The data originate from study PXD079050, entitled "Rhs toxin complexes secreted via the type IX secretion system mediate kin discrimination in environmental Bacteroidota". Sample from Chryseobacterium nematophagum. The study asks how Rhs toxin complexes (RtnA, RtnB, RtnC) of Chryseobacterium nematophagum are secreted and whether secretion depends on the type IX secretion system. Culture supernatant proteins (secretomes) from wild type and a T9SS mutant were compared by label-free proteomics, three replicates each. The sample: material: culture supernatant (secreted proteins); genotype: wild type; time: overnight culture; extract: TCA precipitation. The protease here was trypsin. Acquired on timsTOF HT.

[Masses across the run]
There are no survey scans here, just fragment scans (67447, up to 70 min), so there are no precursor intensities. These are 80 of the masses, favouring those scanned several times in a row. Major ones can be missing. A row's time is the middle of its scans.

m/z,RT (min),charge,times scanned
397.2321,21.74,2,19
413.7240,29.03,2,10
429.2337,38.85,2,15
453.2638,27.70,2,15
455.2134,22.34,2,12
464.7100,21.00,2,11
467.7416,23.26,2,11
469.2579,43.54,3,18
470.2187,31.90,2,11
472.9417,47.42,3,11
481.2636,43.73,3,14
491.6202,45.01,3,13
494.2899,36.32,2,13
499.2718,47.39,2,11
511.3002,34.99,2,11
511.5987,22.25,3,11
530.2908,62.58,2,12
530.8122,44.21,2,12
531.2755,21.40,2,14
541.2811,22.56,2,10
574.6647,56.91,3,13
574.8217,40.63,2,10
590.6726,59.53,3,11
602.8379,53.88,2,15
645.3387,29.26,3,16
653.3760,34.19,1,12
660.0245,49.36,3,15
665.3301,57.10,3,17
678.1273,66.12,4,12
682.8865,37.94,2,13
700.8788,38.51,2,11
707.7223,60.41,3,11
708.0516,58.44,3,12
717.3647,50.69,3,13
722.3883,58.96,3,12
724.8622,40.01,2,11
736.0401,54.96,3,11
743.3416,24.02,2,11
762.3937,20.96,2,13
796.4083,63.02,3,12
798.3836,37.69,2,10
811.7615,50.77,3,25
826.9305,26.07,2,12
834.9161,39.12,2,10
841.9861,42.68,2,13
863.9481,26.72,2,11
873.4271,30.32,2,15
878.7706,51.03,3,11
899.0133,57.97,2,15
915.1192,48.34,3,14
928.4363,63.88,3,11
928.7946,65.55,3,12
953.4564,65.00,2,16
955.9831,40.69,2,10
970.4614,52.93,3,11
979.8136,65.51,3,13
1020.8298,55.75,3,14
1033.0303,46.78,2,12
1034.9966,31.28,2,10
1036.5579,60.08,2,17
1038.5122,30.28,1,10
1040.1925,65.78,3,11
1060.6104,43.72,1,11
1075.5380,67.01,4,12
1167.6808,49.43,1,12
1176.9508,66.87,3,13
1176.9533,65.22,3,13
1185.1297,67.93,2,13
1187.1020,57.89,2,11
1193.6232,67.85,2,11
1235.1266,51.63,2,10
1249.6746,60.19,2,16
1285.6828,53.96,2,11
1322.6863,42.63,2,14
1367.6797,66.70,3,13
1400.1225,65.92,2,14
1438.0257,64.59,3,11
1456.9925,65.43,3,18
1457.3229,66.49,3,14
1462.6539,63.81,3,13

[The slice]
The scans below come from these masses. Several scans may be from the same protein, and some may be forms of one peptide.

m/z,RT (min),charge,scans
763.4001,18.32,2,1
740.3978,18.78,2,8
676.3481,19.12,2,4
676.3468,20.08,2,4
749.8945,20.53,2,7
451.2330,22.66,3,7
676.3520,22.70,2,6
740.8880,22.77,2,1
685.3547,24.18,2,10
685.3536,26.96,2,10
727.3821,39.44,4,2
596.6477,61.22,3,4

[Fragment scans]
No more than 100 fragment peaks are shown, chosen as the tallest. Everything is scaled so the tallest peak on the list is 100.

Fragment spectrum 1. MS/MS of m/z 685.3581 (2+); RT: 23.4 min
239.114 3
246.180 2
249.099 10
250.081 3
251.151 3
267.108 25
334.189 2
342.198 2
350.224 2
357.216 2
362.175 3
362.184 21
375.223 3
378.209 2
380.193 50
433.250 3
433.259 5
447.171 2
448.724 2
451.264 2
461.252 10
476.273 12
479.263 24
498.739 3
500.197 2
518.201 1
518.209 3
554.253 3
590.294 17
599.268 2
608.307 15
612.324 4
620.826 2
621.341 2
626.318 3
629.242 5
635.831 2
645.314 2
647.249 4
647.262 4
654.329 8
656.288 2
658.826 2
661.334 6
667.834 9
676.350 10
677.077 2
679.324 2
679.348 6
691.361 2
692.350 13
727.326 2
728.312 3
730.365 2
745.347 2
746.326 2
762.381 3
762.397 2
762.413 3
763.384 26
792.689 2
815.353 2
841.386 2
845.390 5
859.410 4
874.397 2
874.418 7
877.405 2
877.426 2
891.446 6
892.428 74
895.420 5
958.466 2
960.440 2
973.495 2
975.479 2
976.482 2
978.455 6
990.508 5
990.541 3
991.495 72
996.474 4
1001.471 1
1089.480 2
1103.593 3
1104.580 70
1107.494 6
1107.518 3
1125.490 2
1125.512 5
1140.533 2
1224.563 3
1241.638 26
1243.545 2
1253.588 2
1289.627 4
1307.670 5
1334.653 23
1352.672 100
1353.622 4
Sequence: EHLVEATNTEVK
ID confidence: 99%
Next best: none
Interpreted peaks:
ion	m/z
b3	380.19
b2	267.11
b4	479.26
b3-H2O	362.18
b5-H2O	590.29
b5	608.31
y4	476.27
prec-H2O++	676.35
b4-H2O	461.25
b2-H2O	249.10
y8-NH3	874.42
b6	679.35
b9-NH3	978.46
b10-NH3	1107.49
b6-H2O	661.33
y8	891.45
y9	990.51
y11-NH3++	612.32
y10	1103.59
y3	375.22
b10-NH3++	554.25
b7-H2O	762.38
a2	239.11
y2	246.18
a4	451.26
y7	762.40
y6	691.36
b8-NH3	877.41
y3-H2O	357.22
y9-NH3	973.50
y11++	620.83

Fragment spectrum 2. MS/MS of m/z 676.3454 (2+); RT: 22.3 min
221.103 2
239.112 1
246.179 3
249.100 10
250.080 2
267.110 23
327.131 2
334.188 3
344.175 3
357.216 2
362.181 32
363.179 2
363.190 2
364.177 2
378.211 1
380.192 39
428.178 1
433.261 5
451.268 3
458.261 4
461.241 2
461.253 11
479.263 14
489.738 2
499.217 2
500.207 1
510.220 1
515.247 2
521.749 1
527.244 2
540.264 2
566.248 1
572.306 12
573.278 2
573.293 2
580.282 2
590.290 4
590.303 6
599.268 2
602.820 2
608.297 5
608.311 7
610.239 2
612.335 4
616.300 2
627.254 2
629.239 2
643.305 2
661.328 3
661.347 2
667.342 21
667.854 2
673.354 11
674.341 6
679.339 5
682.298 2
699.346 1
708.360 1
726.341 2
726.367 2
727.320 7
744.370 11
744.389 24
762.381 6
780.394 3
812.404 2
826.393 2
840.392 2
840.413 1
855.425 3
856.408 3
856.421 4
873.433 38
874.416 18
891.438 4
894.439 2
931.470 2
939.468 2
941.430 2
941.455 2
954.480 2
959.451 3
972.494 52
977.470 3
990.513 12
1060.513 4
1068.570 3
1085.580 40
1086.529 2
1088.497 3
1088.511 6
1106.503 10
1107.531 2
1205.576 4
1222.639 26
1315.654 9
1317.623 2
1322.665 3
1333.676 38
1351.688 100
Against scan 1, this peptide measures about 18.03 Da lighter. Recurring here: scan 1's b2, b3, b4, b5, b6 and y2. Moved by the same mass: scan 1's y7 to 744.39, y8 to 873.43, y9 to 972.49, y10 to 1085.58.
Sequence: EHLVEATNT[-18.0106]EVK
ID confidence: 55%
Next best: EHLVEAT[-18.0106]NTEVK (confidence 20%); EHLVEATNTE[-18.0106]VK (confidence 10%)
These differ only in where the modification sits.
Interpreted peaks (top candidate):
ion	m/z
prec	1351.69
y9	972.49
y10	1085.58
b3	380.19
y8	873.43
b3-H2O	362.18
y11	1222.64
y7	744.39
b2	267.11
prec-H2O++	667.34
b4	479.26
y5	572.31
y6	673.35
b4-H2O	461.25
b10	1106.50
b2-H2O	249.10
b7-H2O	762.38
b6	679.34
b5	608.30
b5-H2O	590.29
y4	458.26
b11	1205.58
b9	977.47
a4	451.27
y2	246.18
b6-H2O	661.33
b9-H2O	959.45
y8-H2O	855.43
y10-NH3	1068.57
y8-NH3	856.41
b10-H2O	1088.50
b7	780.39
y9-H2O	954.48
b8	894.44
y3-H2O	357.22
y7-H2O	726.37
y11-H2O++	602.82
int. NT[-18.0106]E	327.13
int. TNT[-18.0106]E	428.18
a2	239.11

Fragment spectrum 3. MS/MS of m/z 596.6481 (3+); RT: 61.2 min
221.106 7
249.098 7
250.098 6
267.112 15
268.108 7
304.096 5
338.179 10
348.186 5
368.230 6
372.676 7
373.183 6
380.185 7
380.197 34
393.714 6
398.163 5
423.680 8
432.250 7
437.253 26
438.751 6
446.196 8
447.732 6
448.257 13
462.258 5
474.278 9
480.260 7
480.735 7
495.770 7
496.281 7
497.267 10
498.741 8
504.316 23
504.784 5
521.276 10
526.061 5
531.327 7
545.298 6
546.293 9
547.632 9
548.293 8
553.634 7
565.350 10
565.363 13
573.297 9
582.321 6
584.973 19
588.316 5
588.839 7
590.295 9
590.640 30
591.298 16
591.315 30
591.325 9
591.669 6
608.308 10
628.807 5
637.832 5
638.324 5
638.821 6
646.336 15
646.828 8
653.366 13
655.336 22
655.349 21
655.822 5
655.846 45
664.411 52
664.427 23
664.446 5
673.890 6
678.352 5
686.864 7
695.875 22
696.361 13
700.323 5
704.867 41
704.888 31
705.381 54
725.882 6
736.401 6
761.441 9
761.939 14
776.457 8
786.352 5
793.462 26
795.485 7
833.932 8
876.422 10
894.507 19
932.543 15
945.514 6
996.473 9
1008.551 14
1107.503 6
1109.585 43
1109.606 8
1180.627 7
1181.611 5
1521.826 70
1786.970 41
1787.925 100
Compared with scan 1, this peptide measures about 418.22 Da heavier. Recurring here: scan 1's b2, b3 and b5. Moved by the same mass: scan 1's y2 to 664.41 (y5 here), y3 to 793.46 (y6 here), y4 to 894.51 (y7 here), y6 to 1109.59 (y9 here), y7 to 1180.63 (y10 here).
Sequence: EHLVEATNTEVKVYR
ID confidence: 99%
Next best: none
Interpreted peaks:
ion	m/z
prec	1787.93
y13	1521.83
y5	664.41
y9	1109.59
y12++	704.87
b3	380.20
prec-H2O+++	590.64
y6	793.46
y3	437.25
y12-H2O++	695.88
y11++	655.34
y7	894.51
b2	267.11
y11-H2O++	646.34
y8	1008.55
y12-NH3++	696.36
y4	565.35
y2	338.18
b5	608.31
b8-H2O	876.42
b5-H2O	590.30
y9-H2O++	546.29
y11-NH3++	646.83
y10	1180.63
y8-H2O++	495.77
y14+++	553.63
b2-H2O	249.10
b13++	725.88
y7-H2O++	438.75
b10-NH3	1107.50
y8++	504.78

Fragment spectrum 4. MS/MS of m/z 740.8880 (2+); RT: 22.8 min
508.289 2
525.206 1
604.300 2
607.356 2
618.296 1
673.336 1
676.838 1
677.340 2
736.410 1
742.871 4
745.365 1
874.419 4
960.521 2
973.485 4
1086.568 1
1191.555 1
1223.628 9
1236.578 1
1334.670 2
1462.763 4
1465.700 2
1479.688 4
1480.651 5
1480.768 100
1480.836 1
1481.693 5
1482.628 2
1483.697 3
Sequence: KEHLVEATN[-17.0265]TEVK
ID confidence: 70%
Next best: none
Interpreted peaks:
ion	m/z
prec	1480.77
y11	1223.63
y8	874.42
y9	973.49
b5	607.36
b4	508.29
y12++ M+1	677.34
b12	1334.67
y10	1086.57
b11++	618.30
y7	745.37
y12++	676.84

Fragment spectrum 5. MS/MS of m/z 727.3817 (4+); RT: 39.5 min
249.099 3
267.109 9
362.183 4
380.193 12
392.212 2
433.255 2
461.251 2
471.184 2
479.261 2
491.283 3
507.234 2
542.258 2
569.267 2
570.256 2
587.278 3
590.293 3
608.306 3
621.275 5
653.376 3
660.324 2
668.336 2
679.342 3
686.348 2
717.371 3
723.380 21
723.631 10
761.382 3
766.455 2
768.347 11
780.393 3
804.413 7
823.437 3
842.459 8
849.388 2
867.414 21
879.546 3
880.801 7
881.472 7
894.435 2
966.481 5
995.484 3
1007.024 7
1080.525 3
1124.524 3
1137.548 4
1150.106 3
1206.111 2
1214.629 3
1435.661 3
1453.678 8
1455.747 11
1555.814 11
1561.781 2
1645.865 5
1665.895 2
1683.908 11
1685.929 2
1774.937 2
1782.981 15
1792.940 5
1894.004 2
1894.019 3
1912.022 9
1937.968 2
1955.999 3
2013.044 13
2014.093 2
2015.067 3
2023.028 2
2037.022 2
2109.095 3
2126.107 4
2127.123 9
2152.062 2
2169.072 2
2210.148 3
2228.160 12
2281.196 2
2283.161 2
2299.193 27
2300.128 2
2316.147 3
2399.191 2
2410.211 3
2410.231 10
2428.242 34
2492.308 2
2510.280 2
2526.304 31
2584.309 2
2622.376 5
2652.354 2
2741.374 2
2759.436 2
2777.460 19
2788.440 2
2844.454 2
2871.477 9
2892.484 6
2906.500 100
Relative to scan 3, the neutral mass is about 1118.58 Da heavier. The peaks in common include that scan's b2, b3 and b5. Moved by the same mass: that scan's y3 to 1555.81 (y14 here), y4 to 1683.91 (y15 here), y5 to 1782.98 (y16 here), y6 to 1912.02 (y17 here), y8 to 2127.12 (y19 here).
Sequence: EHLVEATNTEVKVYRVGDEFVVSSAK
ID confidence: 99%
Next best: none
Interpreted peaks:
ion	m/z
prec	2906.50
y22	2428.24
y21	2299.19
y25	2777.46
y16	1782.98
y20	2228.16
b3	380.19
y14	1555.81
y15	1683.91
y22-H2O	2410.23
y19	2127.12
y17	1912.02
b2	267.11
y15++	842.46
y24+++	880.80
y24-H2O	2622.38
b3-H2O	362.18
y20-H2O	2210.15
b2-H2O	249.10
b5	608.31
y5	491.28
y21++	1150.11
y19-H2O	2109.10
b6	679.34
b7	780.39
b10	1124.52
b9	995.48
b5-H2O	590.29
y22++	1214.63
b13-NH3++	717.37
y17-H2O	1894.00
b18-H2O	2023.03
b8	894.44
y23-NH3	2510.28
b4-H2O	461.25
y22-NH3++	1206.11
b4	479.26
b19-H2O	2152.06
b23-H2O	2584.31
b20-NH3	2300.13
y15-H2O	1665.90
b21-NH3	2399.19
y21-H2O	2281.20
y4	392.21
y25-H2O	2759.44
Probably mixed in: ASSAGNVVFNNSMR/2 at m/z 727.35, with y4 507.23, b7 587.28, y5 621.28, b8 686.35, y6 768.35, y7 867.41, y8 966.48, y9 1080.53, y10 1137.55

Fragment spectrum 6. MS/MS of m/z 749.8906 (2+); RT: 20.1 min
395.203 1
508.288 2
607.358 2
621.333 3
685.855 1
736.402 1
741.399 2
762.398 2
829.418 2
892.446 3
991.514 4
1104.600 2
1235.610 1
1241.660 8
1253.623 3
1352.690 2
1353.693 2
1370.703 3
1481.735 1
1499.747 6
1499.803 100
Sequence: KEHLVEATN[+0.9840]TEVK
ID confidence: 85%
Next best: none
Interpreted peaks:
ion	m/z
y11	1241.66
y9	991.51
y11++	621.33
y8	892.45
b11	1253.62
y12	1370.70
b5	607.36
b4	508.29
y12-NH3	1353.69
b12	1352.69
y10	1104.60
prec-NH3++	741.40
b6	736.40
y12++	685.86
b11-H2O	1235.61

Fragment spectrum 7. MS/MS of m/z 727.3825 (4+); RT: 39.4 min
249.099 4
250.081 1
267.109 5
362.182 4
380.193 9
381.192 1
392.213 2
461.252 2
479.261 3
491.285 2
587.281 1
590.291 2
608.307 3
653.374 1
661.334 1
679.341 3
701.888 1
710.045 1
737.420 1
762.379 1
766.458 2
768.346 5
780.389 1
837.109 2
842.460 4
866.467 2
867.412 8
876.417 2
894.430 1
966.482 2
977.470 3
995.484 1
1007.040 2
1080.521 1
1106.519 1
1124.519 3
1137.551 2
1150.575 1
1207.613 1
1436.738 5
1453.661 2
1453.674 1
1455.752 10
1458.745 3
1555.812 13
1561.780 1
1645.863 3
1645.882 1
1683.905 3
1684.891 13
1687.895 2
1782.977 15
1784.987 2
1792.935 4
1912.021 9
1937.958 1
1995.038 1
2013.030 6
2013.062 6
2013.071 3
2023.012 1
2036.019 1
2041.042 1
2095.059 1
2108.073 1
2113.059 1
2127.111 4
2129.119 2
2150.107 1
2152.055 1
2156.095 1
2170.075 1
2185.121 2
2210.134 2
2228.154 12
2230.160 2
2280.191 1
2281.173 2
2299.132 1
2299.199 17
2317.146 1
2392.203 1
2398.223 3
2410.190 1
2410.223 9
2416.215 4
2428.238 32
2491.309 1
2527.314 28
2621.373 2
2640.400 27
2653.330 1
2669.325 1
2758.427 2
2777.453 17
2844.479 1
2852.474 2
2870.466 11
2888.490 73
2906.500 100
Same precursor as scan 5 and at about the same time. Recurring here: that scan's y15++, y16, y17, y19, y20, y21, y22 and y25.
Sequence: EHLVEATNTEVKVYRVGDEFVVSSAK
ID confidence: 99%
Next best: none
Interpreted peaks:
ion	m/z
prec	2906.50
y22	2428.24
y23	2527.31
y24	2640.40
y25	2777.45
y21	2299.20
y16	1782.98
y14	1555.81
y20	2228.15
b3	380.19
y22-H2O	2410.22
y17	1912.02
y18	2013.06
a18	2013.03
b2	267.11
y19	2127.11
b21	2416.22
b2-H2O	249.10
y15++	842.46
b3-H2O	362.18
b9-H2O	977.47
b6	679.34
b5	608.31
b21-H2O	2398.22
b4	479.26
y15	1683.91
b10	1124.52
b5-H2O	590.29
y21-H2O	2281.17
y18++	1007.04
y20-H2O	2210.13
b4-H2O	461.25
y5	491.29
y4	392.21
y8	866.47
b8-H2O	876.42
y7	737.42
b18-H2O	2023.01
b20	2317.15
b20-NH3++	1150.58
b6-H2O	661.33
b18	2041.04
y18-H2O	1995.04
b10-H2O	1106.52
b9	995.48
b19-H2O	2152.06
b7	780.39
b8	894.43
b19	2170.08
b20-H2O	2299.13
b7-H2O	762.38
Probably mixed in: ASSAGNVVFNNSMR/2 at m/z 727.35, with b7 587.28, y6 768.35, y7 867.41, y8 966.48, y9 1080.52, y10 1137.55

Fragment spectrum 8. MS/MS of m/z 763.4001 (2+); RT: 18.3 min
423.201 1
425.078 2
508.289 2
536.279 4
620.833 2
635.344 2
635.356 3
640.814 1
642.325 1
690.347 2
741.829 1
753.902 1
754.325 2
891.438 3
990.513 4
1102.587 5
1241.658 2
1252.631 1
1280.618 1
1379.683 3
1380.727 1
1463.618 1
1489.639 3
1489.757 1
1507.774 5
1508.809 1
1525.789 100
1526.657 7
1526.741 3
Sequence: K[+27.9949]EHLVEATNTEVK
ID confidence: 35%
Next best: none
Interpreted peaks:
ion	m/z
prec	1525.79
y9	990.51
b4	536.28
b5	635.36
b12	1379.68
y8	891.44
a4	508.29
y11++	620.83
b12++	690.35
b3	423.20
b11	1280.62
b11++	640.81

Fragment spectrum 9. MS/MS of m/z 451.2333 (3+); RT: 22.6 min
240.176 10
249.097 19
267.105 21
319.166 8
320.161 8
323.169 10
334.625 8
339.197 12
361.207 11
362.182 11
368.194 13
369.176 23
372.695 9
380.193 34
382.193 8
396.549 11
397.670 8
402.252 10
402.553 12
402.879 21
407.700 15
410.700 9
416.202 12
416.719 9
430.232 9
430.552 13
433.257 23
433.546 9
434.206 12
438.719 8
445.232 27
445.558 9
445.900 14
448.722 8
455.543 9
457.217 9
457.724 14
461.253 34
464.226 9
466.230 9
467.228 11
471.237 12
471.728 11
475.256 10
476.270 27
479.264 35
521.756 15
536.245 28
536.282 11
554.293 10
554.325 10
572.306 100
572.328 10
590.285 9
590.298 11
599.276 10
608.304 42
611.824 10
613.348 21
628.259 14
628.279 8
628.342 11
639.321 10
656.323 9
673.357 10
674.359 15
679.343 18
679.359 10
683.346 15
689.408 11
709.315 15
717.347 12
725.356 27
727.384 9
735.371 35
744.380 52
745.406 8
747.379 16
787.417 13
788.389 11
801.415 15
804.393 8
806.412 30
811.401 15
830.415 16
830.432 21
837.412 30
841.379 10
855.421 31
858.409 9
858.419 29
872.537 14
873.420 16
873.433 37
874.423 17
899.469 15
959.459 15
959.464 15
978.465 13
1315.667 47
Sequence: EHLVEATNT[-18.0106]EVK
ID confidence: 15%
Next best: EHLVEAT[-18.0106]NTEVK (confidence 15%); EHLVEATNTE[-18.0106]VK (confidence 5%)
These differ only in where the modification sits.
Interpreted peaks (top candidate):
ion	m/z
y5	572.31
y7	744.38
b5	608.30
y8	873.43
b4	479.26
b4-H2O	461.25
b3	380.19
y8-H2O	855.42
prec-H2O+++	445.23
b2	267.11
b2-H2O	249.10
b6	679.34
b9-H2O	959.46
b5-H2O	590.30
b3-H2O	362.18
y5-H2O	554.29
y6	673.36
y11++	611.82
y6-NH3	656.32
y7++	372.70
prec-NH3+++	445.56
b8-H2O++	438.72

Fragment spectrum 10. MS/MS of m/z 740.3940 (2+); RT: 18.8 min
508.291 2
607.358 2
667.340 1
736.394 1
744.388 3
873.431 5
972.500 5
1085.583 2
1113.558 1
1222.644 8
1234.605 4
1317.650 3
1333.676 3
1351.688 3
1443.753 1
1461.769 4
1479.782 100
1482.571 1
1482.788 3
Sequence: KEHLVEAT[-18.0106]NTEVK
ID confidence: 35%
Next best: KEHLVEATNT[-18.0106]EVK (confidence 35%); KEHLVEATNTE[-18.0106]VK (confidence 15%)
These differ only in where the modification sits.
Interpreted peaks (top candidate):
ion	m/z
prec	1479.78
y11	1222.64
y8	873.43
y9	972.50
b11	1234.61
b12	1333.68
y7	744.39
y12	1351.69
b4	508.29
b5	607.36
y10	1085.58
b6	736.39
b12++	667.34

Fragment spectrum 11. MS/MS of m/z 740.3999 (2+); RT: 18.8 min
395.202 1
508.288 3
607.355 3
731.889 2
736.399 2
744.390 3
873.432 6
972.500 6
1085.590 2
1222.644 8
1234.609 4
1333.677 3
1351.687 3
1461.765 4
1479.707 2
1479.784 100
Sequence: KEHLVEAT[-18.0106]NTEVK
ID confidence: 35%
Next best: KEHLVEATNT[-18.0106]EVK (confidence 35%); KEHLVEATNTE[-18.0106]VK (confidence 15%)
These differ only in where the modification sits.
Interpreted peaks (top candidate):
ion	m/z
prec	1479.78
y11	1222.64
y9	972.50
y8	873.43
b11	1234.61
y12	1351.69
y7	744.39
b5	607.36
b4	508.29
b12	1333.68
y10	1085.59
b6	736.40
b3	395.20

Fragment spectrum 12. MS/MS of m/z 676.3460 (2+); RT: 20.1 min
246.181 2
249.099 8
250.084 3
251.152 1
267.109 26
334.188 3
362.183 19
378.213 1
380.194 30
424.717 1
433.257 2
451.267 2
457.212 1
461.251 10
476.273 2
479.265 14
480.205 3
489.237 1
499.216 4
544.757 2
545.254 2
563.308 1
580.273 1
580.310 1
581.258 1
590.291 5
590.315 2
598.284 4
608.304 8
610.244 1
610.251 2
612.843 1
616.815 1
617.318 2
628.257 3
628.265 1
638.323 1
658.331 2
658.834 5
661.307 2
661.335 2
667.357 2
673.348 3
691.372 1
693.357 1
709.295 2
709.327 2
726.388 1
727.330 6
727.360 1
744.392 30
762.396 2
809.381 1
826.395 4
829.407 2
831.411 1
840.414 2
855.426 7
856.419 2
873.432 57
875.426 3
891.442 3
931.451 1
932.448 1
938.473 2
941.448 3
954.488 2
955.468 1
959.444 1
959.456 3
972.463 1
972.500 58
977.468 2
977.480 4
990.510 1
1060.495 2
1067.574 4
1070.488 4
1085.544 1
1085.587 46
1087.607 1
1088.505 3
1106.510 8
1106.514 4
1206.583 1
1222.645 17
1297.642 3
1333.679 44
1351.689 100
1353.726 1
Against scan 1, the neutral mass is about 18.02 Da lighter. Recurring here: that scan's b2, b3, b4, b5, y2 and y4. Shifted by that mass: that scan's y6 to 673.35, y8 to 873.43, y9 to 972.50, y10 to 1085.59.
Sequence: EHLVEAT[-18.0106]NTEVK
ID confidence: 85%
Next best: none
Interpreted peaks:
ion	m/z
prec	1351.69
y9	972.50
y8	873.43
y10	1085.59
y7	744.39
b3	380.19
b2	267.11
b3-H2O	362.18
y11	1222.65
b4	479.27
b4-H2O	461.25
b5	608.30
b10	1106.51
b2-H2O	249.10
y8-H2O	855.43
b5-H2O	590.29
y10-H2O	1067.57
b9-H2O	959.46
b10-H2O	1088.51
y6	673.35
b9	977.47
b6-H2O	661.34
y9-H2O	954.49
y4	476.27
b10-H2O++ M+1	545.25
a4	451.27
b10-H2O++	544.76
y2	246.18
y5	590.32
y7-NH3	727.36
a5	580.31
int. HL	251.15
b9++	489.24
y7-H2O	726.39
y9-NH3	955.47

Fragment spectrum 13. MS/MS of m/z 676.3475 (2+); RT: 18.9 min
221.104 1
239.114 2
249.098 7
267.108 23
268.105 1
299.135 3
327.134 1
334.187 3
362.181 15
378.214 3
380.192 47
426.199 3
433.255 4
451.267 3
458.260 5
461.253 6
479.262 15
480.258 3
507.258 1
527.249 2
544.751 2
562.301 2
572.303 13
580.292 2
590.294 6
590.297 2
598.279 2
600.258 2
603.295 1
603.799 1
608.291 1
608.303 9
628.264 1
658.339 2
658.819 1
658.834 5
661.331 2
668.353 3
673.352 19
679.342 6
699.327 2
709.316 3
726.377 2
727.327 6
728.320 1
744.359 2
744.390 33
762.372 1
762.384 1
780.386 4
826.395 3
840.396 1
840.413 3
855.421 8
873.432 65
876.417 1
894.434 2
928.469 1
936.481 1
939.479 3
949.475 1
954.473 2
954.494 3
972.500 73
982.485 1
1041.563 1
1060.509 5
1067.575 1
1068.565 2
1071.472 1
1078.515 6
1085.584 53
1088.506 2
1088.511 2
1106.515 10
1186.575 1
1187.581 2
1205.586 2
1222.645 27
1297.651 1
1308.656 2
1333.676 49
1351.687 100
The same precursor as scan 12. A modification may sit on another residue here, which would move the fragments between the two sites. The peaks in common include scan 12's b5, b10, y6, y7, y8, y9, y10 and y11.
Sequence: EHLVEATNT[-18.0106]EVK
ID confidence: 60%
Next best: EHLVEATNTE[-18.0106]VK (confidence 30%)
These differ only in where the modification sits.
Interpreted peaks (top candidate):
ion	m/z
prec	1351.69
y9	972.50
y8	873.43
y10	1085.58
b3	380.19
y7	744.39
y11	1222.65
b2	267.11
y6	673.35
b3-H2O	362.18
b4	479.26
y5	572.30
b10	1106.52
b5	608.30
y8-H2O	855.42
b2-H2O	249.10
a10	1078.52
b6	679.34
b5-H2O	590.29
b4-H2O	461.25
y4	458.26
b7	780.39
int. TNT[-18.0106]	299.14
y9-H2O	954.49
a4	451.27
int. NT[-18.0106]EV	426.20
b6-H2O	661.33
b11-H2O	1187.58
b10-H2O	1088.51
y7-H2O	726.38
b8	894.43
y10-NH3	1068.57
a2	239.11
b10-H2O++	544.75
b11	1205.59
y10-H2O	1067.58
b7-H2O	762.37
b8-H2O	876.42
b11++ M+1	603.80
b11++	603.30

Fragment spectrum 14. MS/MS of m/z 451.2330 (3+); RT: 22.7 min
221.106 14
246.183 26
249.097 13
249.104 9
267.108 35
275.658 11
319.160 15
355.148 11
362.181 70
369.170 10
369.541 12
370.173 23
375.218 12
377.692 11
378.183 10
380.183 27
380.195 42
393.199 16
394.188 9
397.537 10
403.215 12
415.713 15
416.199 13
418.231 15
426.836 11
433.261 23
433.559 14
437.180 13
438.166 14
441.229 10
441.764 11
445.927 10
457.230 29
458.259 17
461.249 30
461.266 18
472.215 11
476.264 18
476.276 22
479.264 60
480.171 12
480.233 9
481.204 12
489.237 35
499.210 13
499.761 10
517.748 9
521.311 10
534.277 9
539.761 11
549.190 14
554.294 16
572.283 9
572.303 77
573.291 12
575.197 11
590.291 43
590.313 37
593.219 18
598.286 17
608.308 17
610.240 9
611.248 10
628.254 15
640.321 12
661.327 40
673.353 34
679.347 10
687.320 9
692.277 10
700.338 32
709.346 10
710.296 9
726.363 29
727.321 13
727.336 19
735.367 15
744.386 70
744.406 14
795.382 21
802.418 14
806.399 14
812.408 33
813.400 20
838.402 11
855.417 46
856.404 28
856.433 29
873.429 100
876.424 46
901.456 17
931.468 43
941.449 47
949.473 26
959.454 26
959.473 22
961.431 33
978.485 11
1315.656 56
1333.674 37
The same neutral mass as scan 12, in a different charge state, but 3 min later. Recurring here: scan 12's b5, b9++, y2, y4, y5, y6, y7 and y8.
Sequence: EHLVEAT[-18.0106]NTEVK
ID confidence: 80%
Next best: EHLVEATNT[-18.0106]EVK (confidence 5%)
These differ only in where the modification sits.
Interpreted peaks (top candidate):
ion	m/z
y8	873.43
y5-H2O	572.30
b3-H2O	362.18
y7	744.39
b4	479.26
b8	876.42
y8-H2O	855.42
b5-H2O	590.29
b3	380.20
b6-H2O	661.33
y5	590.31
b2	267.11
b9++	489.24
y6	673.35
b4-H2O	461.25
y8-NH3	856.40
b9-H2O	959.45
y2	246.18
int. AT[-18.0106]NT	370.17
y4	476.28
b5	608.31
y4-H2O	458.26
b2-H2O	249.10
y5-NH3	573.29
y3	375.22
b6	679.35
b9-H2O++	480.23

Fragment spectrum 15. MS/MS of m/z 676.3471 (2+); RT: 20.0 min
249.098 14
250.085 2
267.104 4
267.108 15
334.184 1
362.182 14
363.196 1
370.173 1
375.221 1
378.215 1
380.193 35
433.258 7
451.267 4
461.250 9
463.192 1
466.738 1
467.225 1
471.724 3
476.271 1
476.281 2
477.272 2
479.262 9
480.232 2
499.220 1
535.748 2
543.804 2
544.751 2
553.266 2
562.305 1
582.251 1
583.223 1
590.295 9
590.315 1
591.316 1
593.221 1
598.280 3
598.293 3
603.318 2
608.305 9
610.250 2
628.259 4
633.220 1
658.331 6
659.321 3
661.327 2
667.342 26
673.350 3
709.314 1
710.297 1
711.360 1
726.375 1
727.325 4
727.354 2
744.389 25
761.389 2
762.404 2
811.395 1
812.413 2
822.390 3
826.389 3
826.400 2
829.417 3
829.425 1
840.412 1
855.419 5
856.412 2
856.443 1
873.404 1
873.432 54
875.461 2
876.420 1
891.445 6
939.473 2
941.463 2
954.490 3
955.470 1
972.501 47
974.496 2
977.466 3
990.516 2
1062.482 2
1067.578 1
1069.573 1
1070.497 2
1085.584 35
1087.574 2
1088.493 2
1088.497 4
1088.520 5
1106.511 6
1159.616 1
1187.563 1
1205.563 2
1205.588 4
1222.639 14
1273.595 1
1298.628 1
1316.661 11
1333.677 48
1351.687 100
The same precursor as scan 12 and at about the same time. Shared peaks include scan 12's y4, y5, y6, y7, y8, y9, y10 and y11.
Sequence: EHLVEAT[-18.0106]NTEVK
ID confidence: 90%
Next best: none
Interpreted peaks:
ion	m/z
prec	1351.69
y8	873.43
y9	972.50
b3	380.19
y10	1085.58
prec-H2O++	667.34
y7	744.39
b2	267.11
b3-H2O	362.18
y11	1222.64
b2-H2O	249.10
b4	479.26
b5	608.31
b5-H2O	590.30
b4-H2O	461.25
b10	1106.51
y8-H2O	855.42
b10-H2O	1088.50
b11	1205.59
a4	451.27
b9	977.47
y6	673.35
y9-H2O	954.49
b9-H2O++	480.23
b10-H2O++	544.75
b6-H2O	661.33
y8-NH3	856.41
y7-NH3	727.35
y11-NH3++	603.32
y3	375.22
y9-NH3	955.47
y7-H2O	726.38
y10-H2O	1067.58
y5	590.32
int. AT[-18.0106]NT	370.17
y4	476.27
b8	876.42
b11-H2O	1187.56

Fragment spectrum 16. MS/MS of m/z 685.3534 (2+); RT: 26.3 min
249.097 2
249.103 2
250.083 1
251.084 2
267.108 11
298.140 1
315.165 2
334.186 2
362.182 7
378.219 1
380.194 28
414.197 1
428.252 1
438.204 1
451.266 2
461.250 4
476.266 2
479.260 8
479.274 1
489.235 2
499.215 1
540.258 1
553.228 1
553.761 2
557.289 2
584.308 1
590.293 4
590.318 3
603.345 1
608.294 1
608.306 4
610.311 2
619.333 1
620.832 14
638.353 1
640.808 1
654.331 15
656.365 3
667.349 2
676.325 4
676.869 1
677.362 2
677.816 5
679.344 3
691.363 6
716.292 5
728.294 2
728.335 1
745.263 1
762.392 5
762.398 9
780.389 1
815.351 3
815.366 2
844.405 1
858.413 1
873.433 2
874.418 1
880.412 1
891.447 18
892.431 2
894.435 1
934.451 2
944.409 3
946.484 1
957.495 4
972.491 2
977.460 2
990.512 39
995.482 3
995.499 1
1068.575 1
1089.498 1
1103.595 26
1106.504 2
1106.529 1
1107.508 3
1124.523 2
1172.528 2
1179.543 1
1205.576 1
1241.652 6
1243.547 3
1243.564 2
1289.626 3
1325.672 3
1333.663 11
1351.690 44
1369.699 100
The same precursor as scan 1, but 3 min later. The peaks in common include that scan's b5, b6, y6, y7, y8, y9, y10 and y11++.
Sequence: EHLVEATNTEVK
ID confidence: 99%
Next best: none
Interpreted peaks:
ion	m/z
prec	1369.70
y9	990.51
b3	380.19
y10	1103.60
y8	891.45
y11++	620.83
b2	267.11
y7	762.40
b4	479.26
b3-H2O	362.18
y6	691.36
b4-H2O	461.25
b5-H2O	590.29
b5	608.31
y5	590.32
b6	679.34
b9	995.48
b10-H2O++	553.76
b9-H2O++	489.24
b10	1124.52
a4	451.27
y8-H2O	873.43
b2-H2O	249.10
b10-H2O	1106.50
b8	894.44
b7	780.39
b11-H2O	1205.58
y8-NH3	874.42
Probably mixed in: KADIEVYDM[+15.9949]SGK/2 at m/z 686.33, with b3 315.17, b4 428.25, y4 438.20, y5 553.23, b6 656.37, y6 716.29, y7 815.37, b8 934.45, y8 944.41, y11 1243.55

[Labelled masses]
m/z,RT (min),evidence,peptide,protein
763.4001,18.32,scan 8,K[+27.9949]EHLVEATNTEVK (only a guess),"T9SS C-terminal target domain-containing protein (A0A3M7LFJ5), if the peptide is right"
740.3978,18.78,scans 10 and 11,KEHLVEAT[-18.0106]NTEVK (site uncertain),T9SS C-terminal target domain-containing protein (A0A3M7LFJ5)
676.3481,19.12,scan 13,EHLVEATNT[-18.0106]EVK (site uncertain),T9SS C-terminal target domain-containing protein (A0A3M7LFJ5)
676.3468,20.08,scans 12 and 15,EHLVEAT[-18.0106]NTEVK,T9SS C-terminal target domain-containing protein (A0A3M7LFJ5)
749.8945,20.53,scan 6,KEHLVEATN[+0.9840]TEVK,T9SS C-terminal target domain-containing protein (A0A3M7LFJ5)
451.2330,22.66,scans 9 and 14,EHLVEAT[-18.0106]NTEVK (site uncertain),T9SS C-terminal target domain-containing protein (A0A3M7LFJ5)
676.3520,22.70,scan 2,EHLVEATNT[-18.0106]EVK (site uncertain),T9SS C-terminal target domain-containing protein (A0A3M7LFJ5)
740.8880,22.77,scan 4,KEHLVEATN[-17.0265]TEVK (uncertain),"T9SS C-terminal target domain-containing protein (A0A3M7LFJ5), if the peptide is right"
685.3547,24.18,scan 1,EHLVEATNTEVK,T9SS C-terminal target domain-containing protein (A0A3M7LFJ5)
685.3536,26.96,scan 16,EHLVEATNTEVK,T9SS C-terminal target domain-containing protein (A0A3M7LFJ5)
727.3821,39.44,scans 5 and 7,EHLVEATNTEVKVYRVGDEFVVSSAK,T9SS C-terminal target domain-containing protein (A0A3M7LFJ5)
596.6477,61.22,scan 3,EHLVEATNTEVKVYR,T9SS C-terminal target domain-containing protein (A0A3M7LFJ5)

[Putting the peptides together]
- Scans 1, 2, 3, 5, 6, 7, 10, 11, 12, 13, 14, 15 and 16: 4 peptides of T9SS C-terminal target domain-containing protein (D1632_04965, A0A3M7LFJ5). These scans cover residues 728-754 of its 806 residues. Scans 4, 8 and 9 may belong here too.